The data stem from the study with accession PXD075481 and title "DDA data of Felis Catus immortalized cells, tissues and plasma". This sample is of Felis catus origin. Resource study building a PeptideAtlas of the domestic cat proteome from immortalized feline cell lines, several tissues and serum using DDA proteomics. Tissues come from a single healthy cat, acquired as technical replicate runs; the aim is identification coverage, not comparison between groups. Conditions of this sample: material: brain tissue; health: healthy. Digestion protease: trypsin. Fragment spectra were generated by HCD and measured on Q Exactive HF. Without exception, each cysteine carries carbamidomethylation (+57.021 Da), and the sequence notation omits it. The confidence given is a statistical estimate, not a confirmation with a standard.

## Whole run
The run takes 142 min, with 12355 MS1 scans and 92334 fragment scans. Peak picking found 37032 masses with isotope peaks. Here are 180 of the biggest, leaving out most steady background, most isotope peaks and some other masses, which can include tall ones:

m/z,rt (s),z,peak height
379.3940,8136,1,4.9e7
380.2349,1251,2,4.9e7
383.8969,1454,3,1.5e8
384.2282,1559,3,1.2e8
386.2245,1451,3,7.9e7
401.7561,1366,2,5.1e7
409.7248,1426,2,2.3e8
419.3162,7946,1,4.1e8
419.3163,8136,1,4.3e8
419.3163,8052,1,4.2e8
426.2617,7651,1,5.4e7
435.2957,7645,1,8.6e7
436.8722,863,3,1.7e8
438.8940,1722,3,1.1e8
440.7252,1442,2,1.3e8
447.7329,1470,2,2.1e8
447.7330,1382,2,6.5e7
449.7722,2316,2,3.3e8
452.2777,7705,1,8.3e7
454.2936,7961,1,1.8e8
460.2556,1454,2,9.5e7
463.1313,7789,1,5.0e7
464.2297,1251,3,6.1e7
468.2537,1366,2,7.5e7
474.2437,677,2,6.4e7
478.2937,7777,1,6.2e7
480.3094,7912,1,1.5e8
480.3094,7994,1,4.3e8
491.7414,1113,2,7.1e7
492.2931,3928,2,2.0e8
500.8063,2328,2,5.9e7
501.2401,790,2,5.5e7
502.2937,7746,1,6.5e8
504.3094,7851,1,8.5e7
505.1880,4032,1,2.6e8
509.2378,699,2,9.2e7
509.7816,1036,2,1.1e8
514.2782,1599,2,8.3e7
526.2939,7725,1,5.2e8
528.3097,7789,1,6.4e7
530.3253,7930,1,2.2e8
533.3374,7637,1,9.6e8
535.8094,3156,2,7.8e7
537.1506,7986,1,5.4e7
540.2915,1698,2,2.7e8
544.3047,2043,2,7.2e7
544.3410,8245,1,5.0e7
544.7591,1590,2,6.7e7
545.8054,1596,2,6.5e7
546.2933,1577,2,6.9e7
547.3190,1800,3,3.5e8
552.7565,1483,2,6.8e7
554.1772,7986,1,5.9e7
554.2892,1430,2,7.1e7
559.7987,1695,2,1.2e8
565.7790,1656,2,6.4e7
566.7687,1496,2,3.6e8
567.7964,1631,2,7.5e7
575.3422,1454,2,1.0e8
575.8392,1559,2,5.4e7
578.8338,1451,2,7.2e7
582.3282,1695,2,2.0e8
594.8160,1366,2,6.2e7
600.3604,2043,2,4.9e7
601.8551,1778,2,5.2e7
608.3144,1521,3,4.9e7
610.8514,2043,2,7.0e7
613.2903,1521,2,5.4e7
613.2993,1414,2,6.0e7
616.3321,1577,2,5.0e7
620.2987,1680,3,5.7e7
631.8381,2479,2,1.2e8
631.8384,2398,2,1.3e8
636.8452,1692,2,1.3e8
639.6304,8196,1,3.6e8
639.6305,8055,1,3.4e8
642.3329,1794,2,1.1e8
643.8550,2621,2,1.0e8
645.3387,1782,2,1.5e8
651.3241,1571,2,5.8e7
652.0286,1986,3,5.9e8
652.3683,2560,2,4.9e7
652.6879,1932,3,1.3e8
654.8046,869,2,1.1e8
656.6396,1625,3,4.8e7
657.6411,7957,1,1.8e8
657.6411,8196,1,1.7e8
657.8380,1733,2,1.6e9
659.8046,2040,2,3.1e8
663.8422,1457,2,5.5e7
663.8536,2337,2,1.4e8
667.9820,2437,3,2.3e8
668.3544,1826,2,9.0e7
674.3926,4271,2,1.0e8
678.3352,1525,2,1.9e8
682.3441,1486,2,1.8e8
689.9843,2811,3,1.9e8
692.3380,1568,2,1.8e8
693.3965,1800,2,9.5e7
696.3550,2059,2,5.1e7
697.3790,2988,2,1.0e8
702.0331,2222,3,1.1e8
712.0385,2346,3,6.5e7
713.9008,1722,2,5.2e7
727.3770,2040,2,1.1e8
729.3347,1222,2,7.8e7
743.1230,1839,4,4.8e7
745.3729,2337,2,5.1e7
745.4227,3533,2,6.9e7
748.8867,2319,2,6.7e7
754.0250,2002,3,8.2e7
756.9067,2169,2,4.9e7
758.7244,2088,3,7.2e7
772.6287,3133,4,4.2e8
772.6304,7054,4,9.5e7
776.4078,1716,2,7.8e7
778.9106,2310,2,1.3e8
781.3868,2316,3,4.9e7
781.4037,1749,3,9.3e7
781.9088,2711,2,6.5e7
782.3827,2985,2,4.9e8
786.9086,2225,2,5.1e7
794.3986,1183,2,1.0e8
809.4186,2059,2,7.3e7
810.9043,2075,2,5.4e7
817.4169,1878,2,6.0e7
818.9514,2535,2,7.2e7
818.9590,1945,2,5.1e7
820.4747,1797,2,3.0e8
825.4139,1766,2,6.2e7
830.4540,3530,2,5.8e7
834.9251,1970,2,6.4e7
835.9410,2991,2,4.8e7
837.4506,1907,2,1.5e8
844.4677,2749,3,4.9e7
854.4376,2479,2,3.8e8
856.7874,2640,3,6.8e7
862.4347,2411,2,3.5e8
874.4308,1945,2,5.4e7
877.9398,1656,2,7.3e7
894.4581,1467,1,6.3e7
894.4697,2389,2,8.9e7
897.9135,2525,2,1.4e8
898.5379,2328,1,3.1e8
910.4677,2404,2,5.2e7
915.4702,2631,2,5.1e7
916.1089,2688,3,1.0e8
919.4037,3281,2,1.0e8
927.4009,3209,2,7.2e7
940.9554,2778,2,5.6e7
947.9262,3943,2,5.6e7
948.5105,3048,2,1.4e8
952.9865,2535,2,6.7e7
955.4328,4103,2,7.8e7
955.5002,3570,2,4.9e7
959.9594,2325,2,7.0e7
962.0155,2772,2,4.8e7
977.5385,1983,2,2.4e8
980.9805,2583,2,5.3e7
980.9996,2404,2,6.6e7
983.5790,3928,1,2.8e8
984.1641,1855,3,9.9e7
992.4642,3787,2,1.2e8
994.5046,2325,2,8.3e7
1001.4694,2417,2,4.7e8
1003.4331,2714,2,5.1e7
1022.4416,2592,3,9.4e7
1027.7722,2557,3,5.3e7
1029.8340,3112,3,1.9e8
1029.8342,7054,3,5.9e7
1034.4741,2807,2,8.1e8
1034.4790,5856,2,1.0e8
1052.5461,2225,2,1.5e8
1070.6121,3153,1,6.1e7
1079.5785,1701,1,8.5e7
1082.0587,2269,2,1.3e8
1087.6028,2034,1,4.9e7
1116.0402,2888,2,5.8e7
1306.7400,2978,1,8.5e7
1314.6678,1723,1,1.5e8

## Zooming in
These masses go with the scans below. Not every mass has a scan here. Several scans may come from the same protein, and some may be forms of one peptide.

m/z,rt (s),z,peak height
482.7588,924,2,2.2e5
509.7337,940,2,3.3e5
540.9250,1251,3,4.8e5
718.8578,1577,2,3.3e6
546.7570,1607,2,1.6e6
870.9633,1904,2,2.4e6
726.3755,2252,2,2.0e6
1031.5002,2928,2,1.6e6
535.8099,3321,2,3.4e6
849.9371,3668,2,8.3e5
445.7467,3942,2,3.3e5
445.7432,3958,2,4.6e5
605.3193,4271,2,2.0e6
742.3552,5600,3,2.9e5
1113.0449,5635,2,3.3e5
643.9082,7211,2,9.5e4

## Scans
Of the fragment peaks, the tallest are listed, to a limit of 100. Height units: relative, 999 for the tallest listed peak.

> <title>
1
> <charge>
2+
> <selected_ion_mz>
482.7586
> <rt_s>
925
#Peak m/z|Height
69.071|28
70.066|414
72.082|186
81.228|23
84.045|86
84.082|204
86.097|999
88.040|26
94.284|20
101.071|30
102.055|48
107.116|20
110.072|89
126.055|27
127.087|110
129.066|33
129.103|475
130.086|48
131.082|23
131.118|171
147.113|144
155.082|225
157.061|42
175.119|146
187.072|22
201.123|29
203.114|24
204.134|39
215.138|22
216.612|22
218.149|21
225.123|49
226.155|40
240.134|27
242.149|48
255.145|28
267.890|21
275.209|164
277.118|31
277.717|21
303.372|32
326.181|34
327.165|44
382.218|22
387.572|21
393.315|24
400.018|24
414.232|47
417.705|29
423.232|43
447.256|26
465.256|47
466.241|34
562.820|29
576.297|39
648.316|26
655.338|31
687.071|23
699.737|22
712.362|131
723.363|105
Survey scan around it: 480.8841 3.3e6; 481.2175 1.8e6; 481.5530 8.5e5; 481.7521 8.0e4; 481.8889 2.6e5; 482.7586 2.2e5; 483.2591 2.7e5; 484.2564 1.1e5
Proposed sequence: IQFEGDKK
Chance of being right: 75%
Close rivals: -
Source protein: 6-phosphogluconate dehydrogenase, decarboxylating (PGD, A0ABI8A0Y7), if the peptide is right
Assigned peaks:
mz,ion
84.045,imm E-H2O
84.082,imm K-NH3
86.097,imm L/I
88.040,imm D
101.071,imm Q
102.055,imm E
129.103,y1-H2O
130.086,y1-NH3
147.113,y1
225.123,b2-NH3
242.149,b2
275.209,y2
417.705,y7-NH3(2+)
447.256,y4
576.297,y5
723.363,y6

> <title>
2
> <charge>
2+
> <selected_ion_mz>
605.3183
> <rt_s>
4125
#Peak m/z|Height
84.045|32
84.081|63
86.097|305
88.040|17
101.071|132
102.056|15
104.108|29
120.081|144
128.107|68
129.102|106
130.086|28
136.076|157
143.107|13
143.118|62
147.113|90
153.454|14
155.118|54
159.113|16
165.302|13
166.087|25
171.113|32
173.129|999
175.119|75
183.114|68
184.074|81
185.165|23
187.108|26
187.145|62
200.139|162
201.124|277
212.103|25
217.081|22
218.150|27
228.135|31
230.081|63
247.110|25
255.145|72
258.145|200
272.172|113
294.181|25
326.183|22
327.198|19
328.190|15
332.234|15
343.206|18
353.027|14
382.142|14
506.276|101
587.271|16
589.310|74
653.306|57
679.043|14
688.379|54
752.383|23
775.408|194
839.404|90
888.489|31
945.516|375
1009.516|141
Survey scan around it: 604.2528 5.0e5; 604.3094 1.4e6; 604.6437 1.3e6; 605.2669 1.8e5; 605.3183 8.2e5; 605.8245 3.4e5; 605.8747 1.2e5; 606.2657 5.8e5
Proposed sequence: TVGLSVM(+15.99)YAPR
Chance of being right: 99%
Close rivals: -
Source protein: Ig-like domain-containing protein (MAG, A0ABI7YTL6)
Assigned peaks:
mz,ion
86.097,imm L/I
136.076,imm Y
143.118,internal GL-CO
159.113,internal SV-CO
171.113,internal GL
173.129,a2
175.119,y1
183.114,b2-H2O
187.108,internal SV
201.124,b2
247.110,internal VM(+15.99)
255.145,y2-NH3
258.145,b3
272.172,y2
326.183,y3-NH3
343.206,y3
382.142,internal M(+15.99)YA
506.276,y4
589.310,y5-CH4SO
653.306,y5
688.379,y6-CH4SO
752.383,y6
775.408,y7-CH4SO
839.404,y7
888.489,y8-CH4SO
945.516,y9-CH4SO
1009.516,y9

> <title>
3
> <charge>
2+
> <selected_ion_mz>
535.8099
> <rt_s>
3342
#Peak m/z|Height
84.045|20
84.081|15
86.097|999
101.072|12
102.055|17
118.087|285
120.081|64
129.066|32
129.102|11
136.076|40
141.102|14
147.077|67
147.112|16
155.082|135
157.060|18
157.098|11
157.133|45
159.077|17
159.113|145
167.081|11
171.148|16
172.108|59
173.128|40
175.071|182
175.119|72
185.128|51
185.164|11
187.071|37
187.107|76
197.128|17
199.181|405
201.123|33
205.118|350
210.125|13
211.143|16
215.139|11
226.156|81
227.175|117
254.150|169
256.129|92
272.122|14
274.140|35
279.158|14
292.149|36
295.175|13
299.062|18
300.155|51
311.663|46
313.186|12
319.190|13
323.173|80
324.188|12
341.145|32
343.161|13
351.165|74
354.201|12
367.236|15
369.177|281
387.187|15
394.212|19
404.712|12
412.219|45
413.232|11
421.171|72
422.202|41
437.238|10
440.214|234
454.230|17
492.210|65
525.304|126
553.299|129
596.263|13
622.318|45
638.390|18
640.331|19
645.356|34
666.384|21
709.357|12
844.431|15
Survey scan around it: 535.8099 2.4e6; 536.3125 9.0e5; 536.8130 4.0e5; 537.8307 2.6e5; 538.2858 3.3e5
Proposed sequence: ILPGVDALSSV
Chance of being right: 95%
Close rivals: -
Source protein: Phosphoglycerate kinase (PGK1, A0ABI7VS79)
Assigned peaks:
mz,ion
86.097,imm L/I
118.087,y1
129.102,internal GV-CO
147.077,internal SS-CO
155.082,internal PG
157.060,internal SS-H2O
157.098,internal GV
157.133,internal AL-CO
159.077,internal DA-CO
173.128,internal LS-CO
175.071,internal SS
185.128,internal AL
187.071,internal DA
187.107,y2-H2O
199.181,a2
201.123,internal LS
205.118,y2
211.143,internal LP
227.175,b2
254.150,internal PGV
272.122,internal GVD
274.140,y3-H2O
292.149,y3
300.155,internal DAL
343.161,internal GVDA
367.236,internal LPGV
369.177,internal PGVD
387.187,internal DALS
440.214,internal PGVDA
553.299,internal PGVDAL
638.390,a7
666.384,b7
844.431,y9

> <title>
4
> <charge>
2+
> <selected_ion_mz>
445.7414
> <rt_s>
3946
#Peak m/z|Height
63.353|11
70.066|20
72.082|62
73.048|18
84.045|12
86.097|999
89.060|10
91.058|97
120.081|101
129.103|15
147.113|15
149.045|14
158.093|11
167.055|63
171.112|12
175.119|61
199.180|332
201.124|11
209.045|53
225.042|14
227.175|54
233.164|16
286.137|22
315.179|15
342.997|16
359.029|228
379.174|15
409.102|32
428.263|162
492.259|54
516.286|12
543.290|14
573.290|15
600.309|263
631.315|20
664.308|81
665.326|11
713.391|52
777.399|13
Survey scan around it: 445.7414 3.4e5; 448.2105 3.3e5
Proposed sequence: LLGDLGM(+15.99)R
Chance of being right: 99%
Close rivals: -
Source protein: Ig-like domain-containing protein (MAG, A0ABI7YTL6)
Assigned peaks:
mz,ion
86.097,imm L/I
158.093,y1-NH3
171.112,internal LG
175.119,y1
199.180,a2
227.175,b2
286.137,internal LGD
315.179,y3-CH4SO
379.174,y3
428.263,y4-CH4SO
492.259,y4
543.290,y5-CH4SO
600.309,y6-CH4SO
664.308,y6
713.391,y7-CH4SO
777.399,y7

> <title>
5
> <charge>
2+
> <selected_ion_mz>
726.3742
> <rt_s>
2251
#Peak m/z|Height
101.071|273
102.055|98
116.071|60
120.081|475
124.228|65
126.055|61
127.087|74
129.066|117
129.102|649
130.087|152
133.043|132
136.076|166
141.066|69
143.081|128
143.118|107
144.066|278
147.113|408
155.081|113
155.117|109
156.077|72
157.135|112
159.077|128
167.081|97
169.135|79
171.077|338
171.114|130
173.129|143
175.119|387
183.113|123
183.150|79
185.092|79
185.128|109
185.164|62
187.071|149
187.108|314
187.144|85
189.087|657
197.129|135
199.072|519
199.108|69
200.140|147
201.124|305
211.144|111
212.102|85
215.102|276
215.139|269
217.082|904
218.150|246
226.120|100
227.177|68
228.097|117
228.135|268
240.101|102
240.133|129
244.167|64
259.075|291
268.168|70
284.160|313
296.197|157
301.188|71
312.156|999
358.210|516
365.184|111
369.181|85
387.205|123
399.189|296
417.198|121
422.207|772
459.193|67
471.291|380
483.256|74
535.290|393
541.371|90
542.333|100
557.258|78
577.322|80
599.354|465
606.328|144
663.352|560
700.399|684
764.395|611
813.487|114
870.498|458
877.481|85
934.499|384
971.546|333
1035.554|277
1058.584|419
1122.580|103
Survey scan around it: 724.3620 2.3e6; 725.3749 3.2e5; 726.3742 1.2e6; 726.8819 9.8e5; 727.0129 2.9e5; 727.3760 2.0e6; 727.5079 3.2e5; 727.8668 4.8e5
Proposed sequence: DTLSTGLTGALGM(+15.99)AK
Chance of being right: 99%
Close rivals: -
Source protein: Perilipin 4 (PLIN4, A0ABI8ARC9)
Assigned peaks:
mz,ion
129.102,y1-H2O
130.087,y1-NH3
147.113,y1
189.087,a2
199.072,b2-H2O
200.140,y2-H2O
201.124,y2-NH3
217.082,b2
218.150,y2
301.188,y3-CH4SO
312.156,b3-H2O
358.210,y4-CH4SO
365.184,y3
399.189,b4-H2O
417.198,b4
422.207,y4
471.291,y5-CH4SO
535.290,y5
542.333,y6-CH4SO
557.258,b6-H2O
599.354,y7-CH4SO
606.328,y6
663.352,y7
700.399,y8-CH4SO
764.395,y8
813.487,y9-CH4SO
877.481,y9
934.499,y10
971.546,y11-CH4SO
1035.554,y11
1058.584,y12-CH4SO
1122.580,y12

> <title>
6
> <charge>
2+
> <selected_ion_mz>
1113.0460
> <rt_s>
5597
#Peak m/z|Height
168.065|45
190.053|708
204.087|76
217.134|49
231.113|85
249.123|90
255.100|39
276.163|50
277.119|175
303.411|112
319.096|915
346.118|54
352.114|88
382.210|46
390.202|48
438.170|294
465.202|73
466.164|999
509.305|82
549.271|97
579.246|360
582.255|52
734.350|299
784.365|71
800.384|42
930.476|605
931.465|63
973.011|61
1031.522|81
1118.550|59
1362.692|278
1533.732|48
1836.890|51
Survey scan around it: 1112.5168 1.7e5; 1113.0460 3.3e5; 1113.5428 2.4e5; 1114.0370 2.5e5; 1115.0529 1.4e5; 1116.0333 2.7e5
Proposed sequence: (+42.01)-M(+15.99)EFLLGNPFSTPVGQCLEK
Chance of being right: 99%
Close rivals: -
Source protein: Target of myb1 like 2 membrane trafficking protein (TOM1L2, A0ABI8AER0)
Assigned peaks:
mz,ion
190.053,b1
249.123,internal EF-CO
255.100,b2-CH4SO
277.119,internal EF
319.096,b2
346.118,internal GQC
382.210,internal LGNP
390.202,internal EFL
438.170,a3
466.164,b3
549.271,y4
579.246,b4
734.350,y6
930.476,y8
1031.522,y9
1118.550,y10
1533.732,y14

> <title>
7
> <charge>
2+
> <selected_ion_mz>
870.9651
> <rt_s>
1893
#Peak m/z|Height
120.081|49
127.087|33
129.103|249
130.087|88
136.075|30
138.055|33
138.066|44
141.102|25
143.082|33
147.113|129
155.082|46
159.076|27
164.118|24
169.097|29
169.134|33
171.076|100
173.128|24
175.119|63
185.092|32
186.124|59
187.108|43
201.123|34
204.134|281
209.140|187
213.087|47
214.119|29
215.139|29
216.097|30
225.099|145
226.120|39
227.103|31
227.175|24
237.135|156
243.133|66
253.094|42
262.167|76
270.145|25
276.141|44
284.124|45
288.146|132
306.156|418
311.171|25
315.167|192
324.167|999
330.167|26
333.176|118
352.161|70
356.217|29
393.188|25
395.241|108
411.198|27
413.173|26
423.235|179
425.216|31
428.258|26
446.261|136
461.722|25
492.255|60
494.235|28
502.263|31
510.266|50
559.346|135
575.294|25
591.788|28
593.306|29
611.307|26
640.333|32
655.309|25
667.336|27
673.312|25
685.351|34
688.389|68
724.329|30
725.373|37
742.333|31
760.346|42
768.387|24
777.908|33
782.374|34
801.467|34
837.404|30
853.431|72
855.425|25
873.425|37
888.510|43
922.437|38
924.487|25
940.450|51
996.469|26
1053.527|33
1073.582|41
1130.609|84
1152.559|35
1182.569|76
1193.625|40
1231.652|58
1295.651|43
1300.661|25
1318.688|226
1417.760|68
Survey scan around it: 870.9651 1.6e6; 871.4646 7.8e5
Proposed sequence: VSHVSTGGGASLELLEGK
Chance of being right: 99%
Close rivals: -
Source protein: Phosphoglycerate kinase (PGK1, A0ABI7VS79)
Assigned peaks:
mz,ion
129.103,y1-H2O
130.087,y1-NH3
147.113,y1
159.076,internal TG
169.097,b2-H2O
173.128,internal SL-CO
186.124,y2-H2O
187.108,b2
201.123,internal SL
204.134,y2
209.140,internal HV-CO
215.139,internal LE-CO
216.097,internal TGG
225.099,internal SH
227.175,internal LL
237.135,internal HV
243.133,internal LE
306.156,b3-H2O
315.167,y3-H2O
324.167,b3
330.167,internal SLE
333.176,y3
356.217,internal LEL
395.241,a4
411.198,internal SHVS
423.235,b4
425.216,internal HVST
446.261,y4
461.722,b11-H2O(2+)
492.255,b5-H2O
510.266,b5
559.346,y5
591.788,b13(2+)
593.306,b6-H2O
611.307,b6
688.389,y6
777.908,y16(2+)
782.374,b9
801.467,y7
888.510,y8
922.437,b11-H2O
940.450,b11
1053.527,b12
1073.582,y11
1130.609,y12
1182.569,b13
1231.652,y13
1295.651,b14
1300.661,y14-H2O
1318.688,y14
1417.760,y15

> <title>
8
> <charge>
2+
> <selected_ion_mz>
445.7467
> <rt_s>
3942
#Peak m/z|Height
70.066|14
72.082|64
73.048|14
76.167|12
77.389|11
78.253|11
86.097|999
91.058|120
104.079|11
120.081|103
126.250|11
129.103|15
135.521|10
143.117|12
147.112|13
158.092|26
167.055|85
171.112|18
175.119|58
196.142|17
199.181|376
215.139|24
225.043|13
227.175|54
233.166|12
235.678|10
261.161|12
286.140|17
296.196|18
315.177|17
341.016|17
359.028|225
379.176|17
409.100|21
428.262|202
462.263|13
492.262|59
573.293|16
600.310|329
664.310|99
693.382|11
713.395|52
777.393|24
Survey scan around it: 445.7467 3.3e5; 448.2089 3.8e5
Same precursor as scan 4 and at about the same time. The peaks in common include that scan's b2, y1, y3, y4, y6 and y7.
Proposed sequence: LLGDLGM(+15.99)R
Chance of being right: 98%
Close rivals: -
Source protein: Ig-like domain-containing protein (MAG, A0ABI7YTL6)
Assigned peaks:
mz,ion
86.097,imm L/I
143.117,internal LG-CO
158.092,y1-NH3
171.112,internal LG
175.119,y1
199.181,a2
227.175,b2
286.140,internal LGD
315.177,y3-CH4SO
379.176,y3
428.262,y4-CH4SO
492.262,y4
600.310,y6-CH4SO
664.310,y6
713.395,y7-CH4SO
777.393,y7

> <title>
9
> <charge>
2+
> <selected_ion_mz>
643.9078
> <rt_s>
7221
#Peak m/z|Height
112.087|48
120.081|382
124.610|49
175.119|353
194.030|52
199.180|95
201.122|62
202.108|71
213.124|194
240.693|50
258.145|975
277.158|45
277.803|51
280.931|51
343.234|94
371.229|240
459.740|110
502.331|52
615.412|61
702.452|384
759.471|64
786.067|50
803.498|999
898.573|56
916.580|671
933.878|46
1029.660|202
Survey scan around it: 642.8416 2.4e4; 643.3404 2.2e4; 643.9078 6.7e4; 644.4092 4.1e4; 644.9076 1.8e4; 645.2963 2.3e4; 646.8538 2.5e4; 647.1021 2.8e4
Proposed sequence: SGLLLTSILTLR
Chance of being right: 99%
Close rivals: -
Source protein: Ig-like domain-containing protein (MAG, A0ABI7YTL6)
Assigned peaks:
mz,ion
112.087,imm R-NH3
175.119,y1
201.122,internal SI
258.145,b3
343.234,a4
371.229,b4
502.331,y4
615.412,y5
702.452,y6
803.498,y7
898.573,b9
916.580,y8
1029.660,y9

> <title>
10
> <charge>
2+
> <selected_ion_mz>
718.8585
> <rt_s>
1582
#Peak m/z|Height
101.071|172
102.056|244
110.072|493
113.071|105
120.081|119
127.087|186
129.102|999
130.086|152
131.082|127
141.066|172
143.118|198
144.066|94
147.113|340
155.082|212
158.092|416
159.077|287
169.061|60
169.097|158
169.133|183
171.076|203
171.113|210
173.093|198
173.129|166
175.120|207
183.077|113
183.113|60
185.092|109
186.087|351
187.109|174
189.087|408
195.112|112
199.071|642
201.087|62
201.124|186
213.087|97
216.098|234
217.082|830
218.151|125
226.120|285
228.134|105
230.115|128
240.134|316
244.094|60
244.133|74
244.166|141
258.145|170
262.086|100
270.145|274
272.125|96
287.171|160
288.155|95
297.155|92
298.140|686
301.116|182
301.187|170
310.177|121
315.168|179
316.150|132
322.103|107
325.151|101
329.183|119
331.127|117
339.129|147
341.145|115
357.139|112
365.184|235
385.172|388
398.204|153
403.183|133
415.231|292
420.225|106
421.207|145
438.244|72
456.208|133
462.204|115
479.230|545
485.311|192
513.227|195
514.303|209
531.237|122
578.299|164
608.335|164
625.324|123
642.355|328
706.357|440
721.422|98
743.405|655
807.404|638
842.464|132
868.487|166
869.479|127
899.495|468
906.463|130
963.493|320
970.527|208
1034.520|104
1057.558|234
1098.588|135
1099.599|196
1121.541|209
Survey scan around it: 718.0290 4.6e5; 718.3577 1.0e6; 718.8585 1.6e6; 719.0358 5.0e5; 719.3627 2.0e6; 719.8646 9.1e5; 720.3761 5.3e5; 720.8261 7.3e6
Proposed sequence: DTVSAGVTGAVNM(+15.99)AK
Chance of being right: 99%
Close rivals: -
Source protein: Perilipin 4 (PLIN4, A0ABI8ARC9)
Assigned peaks:
mz,ion
129.102,y1-H2O
130.086,y1-NH3
147.113,y1
189.087,a2
199.071,b2-H2O
201.124,y2-NH3
216.098,internal SAG
217.082,b2
218.151,y2
228.134,internal AGV
230.115,internal TGA
240.134,internal VSA-H2O
258.145,internal VSA
288.155,a3
298.140,b3-H2O
301.187,y3-CH4SO
315.168,internal VSAG
316.150,b3
329.183,internal AGVT
365.184,y3
385.172,b4-H2O
403.183,b4
415.231,y4-CH4SO
456.208,b5-H2O
462.204,y4-NH3
479.230,y4
513.227,b6-H2O
531.237,b6
578.299,y5
642.355,y7-CH4SO
706.357,y7
743.405,y8-CH4SO
807.404,y8
899.495,y10-CH4SO
906.463,y9
963.493,y10
970.527,y11-CH4SO
1034.520,y11
1057.558,y12-CH4SO
1121.541,y12

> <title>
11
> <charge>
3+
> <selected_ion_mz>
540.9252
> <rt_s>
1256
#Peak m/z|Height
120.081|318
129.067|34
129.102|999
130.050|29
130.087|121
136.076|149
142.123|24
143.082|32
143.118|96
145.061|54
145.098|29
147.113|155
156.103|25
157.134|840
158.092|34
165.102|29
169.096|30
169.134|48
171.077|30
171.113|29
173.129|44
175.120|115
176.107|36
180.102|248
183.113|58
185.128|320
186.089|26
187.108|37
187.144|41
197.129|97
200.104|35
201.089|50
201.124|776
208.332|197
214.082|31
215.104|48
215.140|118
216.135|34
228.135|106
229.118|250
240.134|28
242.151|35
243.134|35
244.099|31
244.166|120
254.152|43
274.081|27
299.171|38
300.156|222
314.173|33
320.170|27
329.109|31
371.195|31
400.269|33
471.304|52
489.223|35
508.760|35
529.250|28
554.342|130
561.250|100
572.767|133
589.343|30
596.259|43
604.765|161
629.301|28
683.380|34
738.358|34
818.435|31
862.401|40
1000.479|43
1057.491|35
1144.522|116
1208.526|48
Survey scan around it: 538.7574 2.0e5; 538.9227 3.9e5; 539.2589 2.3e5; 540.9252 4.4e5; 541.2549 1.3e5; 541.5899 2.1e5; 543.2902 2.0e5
Proposed sequence: ALDISGSDDEM(+15.99)ARPK
Chance of being right: 99%
Close rivals: -
Source protein: Acylamino-acid-releasing enzyme (RNF123, A0ABI7ZM50)
Assigned peaks:
mz,ion
129.102,y1-H2O
130.087,y1-NH3
147.113,y1
157.134,a2
185.128,b2
244.166,y2
300.156,b3
400.269,y3
471.304,y4
489.223,y8(2+)
529.250,y10-CH4SO(2+)
554.342,y5-CH4SO
561.250,y10(2+)
572.767,y11-CH4SO(2+)
604.765,y11(2+)
683.380,y6-CH4SO
1057.491,y10-CH4SO
1144.522,y11-CH4SO
1208.526,y11

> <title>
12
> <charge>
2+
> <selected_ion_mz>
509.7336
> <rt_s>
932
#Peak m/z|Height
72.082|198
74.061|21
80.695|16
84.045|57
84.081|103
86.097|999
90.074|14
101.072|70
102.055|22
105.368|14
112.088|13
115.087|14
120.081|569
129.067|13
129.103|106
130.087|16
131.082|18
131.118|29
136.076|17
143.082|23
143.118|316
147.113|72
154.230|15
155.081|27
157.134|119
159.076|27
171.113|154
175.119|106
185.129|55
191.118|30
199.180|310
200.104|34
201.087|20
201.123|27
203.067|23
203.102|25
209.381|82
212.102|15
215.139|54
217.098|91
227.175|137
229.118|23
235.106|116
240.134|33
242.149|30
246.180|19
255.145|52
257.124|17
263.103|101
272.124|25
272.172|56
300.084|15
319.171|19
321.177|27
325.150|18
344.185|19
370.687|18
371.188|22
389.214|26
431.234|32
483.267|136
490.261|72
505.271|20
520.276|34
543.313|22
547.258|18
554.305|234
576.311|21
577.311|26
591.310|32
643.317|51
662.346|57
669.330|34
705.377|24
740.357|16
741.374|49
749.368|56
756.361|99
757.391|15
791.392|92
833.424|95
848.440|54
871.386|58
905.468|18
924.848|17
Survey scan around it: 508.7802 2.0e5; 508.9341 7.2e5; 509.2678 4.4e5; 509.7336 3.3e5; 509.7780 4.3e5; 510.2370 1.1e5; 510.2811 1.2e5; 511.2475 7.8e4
Proposed sequence: FDSDAPNPR
Chance of being right: 99%
Close rivals: -
Source protein: Ig-like domain-containing protein (A0ABI7Z5P2)
Assigned peaks:
mz,ion
112.088,imm R-NH3
120.081,imm F
175.119,y1
235.106,a2
255.145,y2-NH3
263.103,b2
272.172,y2
483.267,y4
554.305,y5
669.330,y6
756.361,y7
871.386,y8
Likely interfering peptide: LLEAAAQSSK [z=2] - y1 147.113, b2 227.175, y3 321.177, y6 591.310, y7 662.346, y8 791.392

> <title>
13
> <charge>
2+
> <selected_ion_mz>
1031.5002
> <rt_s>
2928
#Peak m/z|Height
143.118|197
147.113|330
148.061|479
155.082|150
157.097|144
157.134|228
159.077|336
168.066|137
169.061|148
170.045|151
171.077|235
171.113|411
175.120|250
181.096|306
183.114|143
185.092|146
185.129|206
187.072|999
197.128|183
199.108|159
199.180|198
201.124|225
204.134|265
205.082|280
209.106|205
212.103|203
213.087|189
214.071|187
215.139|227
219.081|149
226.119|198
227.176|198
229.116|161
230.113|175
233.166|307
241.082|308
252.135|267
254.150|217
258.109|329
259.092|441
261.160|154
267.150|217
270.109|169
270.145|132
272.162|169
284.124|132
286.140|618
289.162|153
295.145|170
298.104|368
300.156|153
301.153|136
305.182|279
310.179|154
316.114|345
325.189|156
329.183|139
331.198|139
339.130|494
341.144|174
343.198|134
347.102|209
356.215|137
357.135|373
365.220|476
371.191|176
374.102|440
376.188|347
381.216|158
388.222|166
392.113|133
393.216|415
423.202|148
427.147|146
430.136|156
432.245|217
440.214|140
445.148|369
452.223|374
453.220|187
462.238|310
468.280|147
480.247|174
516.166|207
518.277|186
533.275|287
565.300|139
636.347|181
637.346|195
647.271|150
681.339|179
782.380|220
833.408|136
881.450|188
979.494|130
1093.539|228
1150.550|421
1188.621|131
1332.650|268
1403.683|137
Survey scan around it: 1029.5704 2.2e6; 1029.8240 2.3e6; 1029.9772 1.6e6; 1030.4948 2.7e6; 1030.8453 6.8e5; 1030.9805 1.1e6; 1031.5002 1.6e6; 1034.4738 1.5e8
Proposed sequence: QPALSAACLGPDVTTQYGGR
Chance of being right: 90%
Close rivals: -
Source protein: Acylamino-acid-releasing enzyme (RNF123, A0ABI7ZM50)
Assigned peaks:
mz,ion
175.120,y1
226.119,b2
289.162,y3
393.216,b4-NH3
452.223,y4
480.247,b5-NH3
681.339,y6
782.380,y7
881.450,y8
1093.539,y10
1150.550,y11

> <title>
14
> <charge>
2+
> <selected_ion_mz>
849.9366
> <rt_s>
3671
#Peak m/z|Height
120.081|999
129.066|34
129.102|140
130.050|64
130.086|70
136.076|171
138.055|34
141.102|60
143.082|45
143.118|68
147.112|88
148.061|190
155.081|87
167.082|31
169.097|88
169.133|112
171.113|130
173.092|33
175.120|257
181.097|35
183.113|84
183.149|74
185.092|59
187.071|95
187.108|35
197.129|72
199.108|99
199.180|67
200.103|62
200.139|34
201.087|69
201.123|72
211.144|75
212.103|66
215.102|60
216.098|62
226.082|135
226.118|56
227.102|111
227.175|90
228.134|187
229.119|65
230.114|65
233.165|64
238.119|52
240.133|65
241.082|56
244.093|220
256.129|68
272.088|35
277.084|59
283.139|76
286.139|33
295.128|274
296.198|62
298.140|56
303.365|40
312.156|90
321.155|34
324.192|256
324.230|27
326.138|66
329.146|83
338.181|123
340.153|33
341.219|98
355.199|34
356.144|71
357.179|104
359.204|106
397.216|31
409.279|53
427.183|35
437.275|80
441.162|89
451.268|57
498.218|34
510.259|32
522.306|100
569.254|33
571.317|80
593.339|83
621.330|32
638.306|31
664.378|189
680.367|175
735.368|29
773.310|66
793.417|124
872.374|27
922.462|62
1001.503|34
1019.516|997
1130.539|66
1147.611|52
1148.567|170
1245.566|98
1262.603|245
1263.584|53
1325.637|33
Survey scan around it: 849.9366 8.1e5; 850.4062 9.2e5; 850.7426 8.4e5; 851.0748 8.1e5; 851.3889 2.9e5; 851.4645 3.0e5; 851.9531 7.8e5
Proposed sequence: (-17.03)-QVLLNEPEEAAALYR
Chance of being right: 99%
Close rivals: -
Source protein: Acylamino-acid-releasing enzyme (RNF123, A0ABI7ZM50)
Assigned peaks:
mz,ion
136.076,imm Y
175.120,y1
183.113,a2
296.198,a3
321.155,y2-NH3
324.192,b3
338.181,y2
341.219,internal LLN
356.144,internal EPE
357.179,internal LNE
397.216,y7(2+)
409.279,a4
427.183,internal PEEA
437.275,b4
451.268,y3
498.218,internal PEEAA
510.259,y9(2+)
522.306,y4
569.254,internal PEEAAA
593.339,y5
664.378,y6
680.367,b6
793.417,y7
922.462,y8
1001.503,y9-H2O
1019.516,y9
1130.539,y10-H2O
1148.567,y10
1245.566,y11-NH3
1262.603,y11

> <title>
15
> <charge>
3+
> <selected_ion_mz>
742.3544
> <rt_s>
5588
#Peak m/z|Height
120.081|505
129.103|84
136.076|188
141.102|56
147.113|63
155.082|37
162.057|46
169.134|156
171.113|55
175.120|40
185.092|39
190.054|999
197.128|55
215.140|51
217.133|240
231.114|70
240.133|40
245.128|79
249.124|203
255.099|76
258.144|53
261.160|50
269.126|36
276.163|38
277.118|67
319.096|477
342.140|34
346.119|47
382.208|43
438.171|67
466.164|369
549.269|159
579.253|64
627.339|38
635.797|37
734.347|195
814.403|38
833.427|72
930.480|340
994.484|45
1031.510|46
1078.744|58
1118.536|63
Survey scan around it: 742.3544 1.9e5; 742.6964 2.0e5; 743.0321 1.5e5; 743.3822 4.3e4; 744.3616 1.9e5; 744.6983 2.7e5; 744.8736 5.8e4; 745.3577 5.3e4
The same neutral mass as scan 6, at another charge and at about the same time. Shared peaks include that scan's b2, b3, b4, y4, y6, y8, y9 and y10.
Proposed sequence: (+42.01)-M(+15.99)EFLLGNPFSTPVGQCLEK
Chance of being right: 99%
Close rivals: -
Source protein: Target of myb1 like 2 membrane trafficking protein (TOM1L2, A0ABI8AER0)
Assigned peaks:
mz,ion
120.081,imm F
129.103,y1-H2O
147.113,y1
162.057,a1
169.134,internal PV-CO
171.113,internal LG
190.054,b1
197.128,internal PV
217.133,internal PF-CO
245.128,internal PF
249.124,internal EF-CO
255.099,b2-CH4SO
258.144,y2-H2O
261.160,internal FL
269.126,internal GNP
277.118,internal EF
319.096,b2
346.119,internal GQC
382.208,internal LGNP
438.171,a3
466.164,b3
549.269,y4
579.253,b4
734.347,y6
833.427,y7
930.480,y8
1031.510,y9
1118.536,y10

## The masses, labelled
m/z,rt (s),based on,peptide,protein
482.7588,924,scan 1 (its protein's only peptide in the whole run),IQFEGDKK (uncertain),"PGD, if the peptide is right (rests on one peptide)"
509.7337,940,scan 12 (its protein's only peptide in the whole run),FDSDAPNPR,Ig-like domain-containing protein (A0ABI7Z5P2) (rests on one peptide)
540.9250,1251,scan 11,ALDISGSDDEM(+15.99)ARPK,RNF123
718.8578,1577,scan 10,DTVSAGVTGAVNM(+15.99)AK,PLIN4
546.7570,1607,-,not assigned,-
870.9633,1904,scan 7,VSHVSTGGGASLELLEGK,PGK1
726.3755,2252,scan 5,DTLSTGLTGALGM(+15.99)AK,PLIN4
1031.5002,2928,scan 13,QPALSAACLGPDVTTQYGGR,RNF123
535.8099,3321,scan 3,ILPGVDALSSV,PGK1
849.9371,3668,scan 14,(-17.03)-QVLLNEPEEAAALYR,RNF123
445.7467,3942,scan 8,LLGDLGM(+15.99)R,MAG
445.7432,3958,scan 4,LLGDLGM(+15.99)R,MAG
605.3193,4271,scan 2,TVGLSVM(+15.99)YAPR,MAG
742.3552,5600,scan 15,(+42.01)-M(+15.99)EFLLGNPFSTPVGQCLEK,TOM1L2
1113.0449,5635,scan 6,(+42.01)-M(+15.99)EFLLGNPFSTPVGQCLEK,TOM1L2
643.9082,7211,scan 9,SGLLLTSILTLR,MAG

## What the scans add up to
- Scans 2, 4, 8 and 9: 3 peptides of Ig-like domain-containing protein (MAG, A0ABI7YTL6). These scans cover residues 91-98, 317-327 and 466-477 of its 626 residues.
- Scans 3 and 7: 2 peptides of Phosphoglycerate kinase (PGK1, A0ABI7VS79). These scans cover residues 389-417 of its 417 residues.
- Scans 5 and 10: 2 peptides of Perilipin 4 (PLIN4, A0ABI8ARC9). These scans cover residues 199-213 and 298-312 of its 1650 residues.
- Scans 11, 13 and 14: 3 peptides of Acylamino-acid-releasing enzyme (RNF123, A0ABI7ZM50). These scans cover residues 29-43, 48-67 and 206-220 of its 757 residues.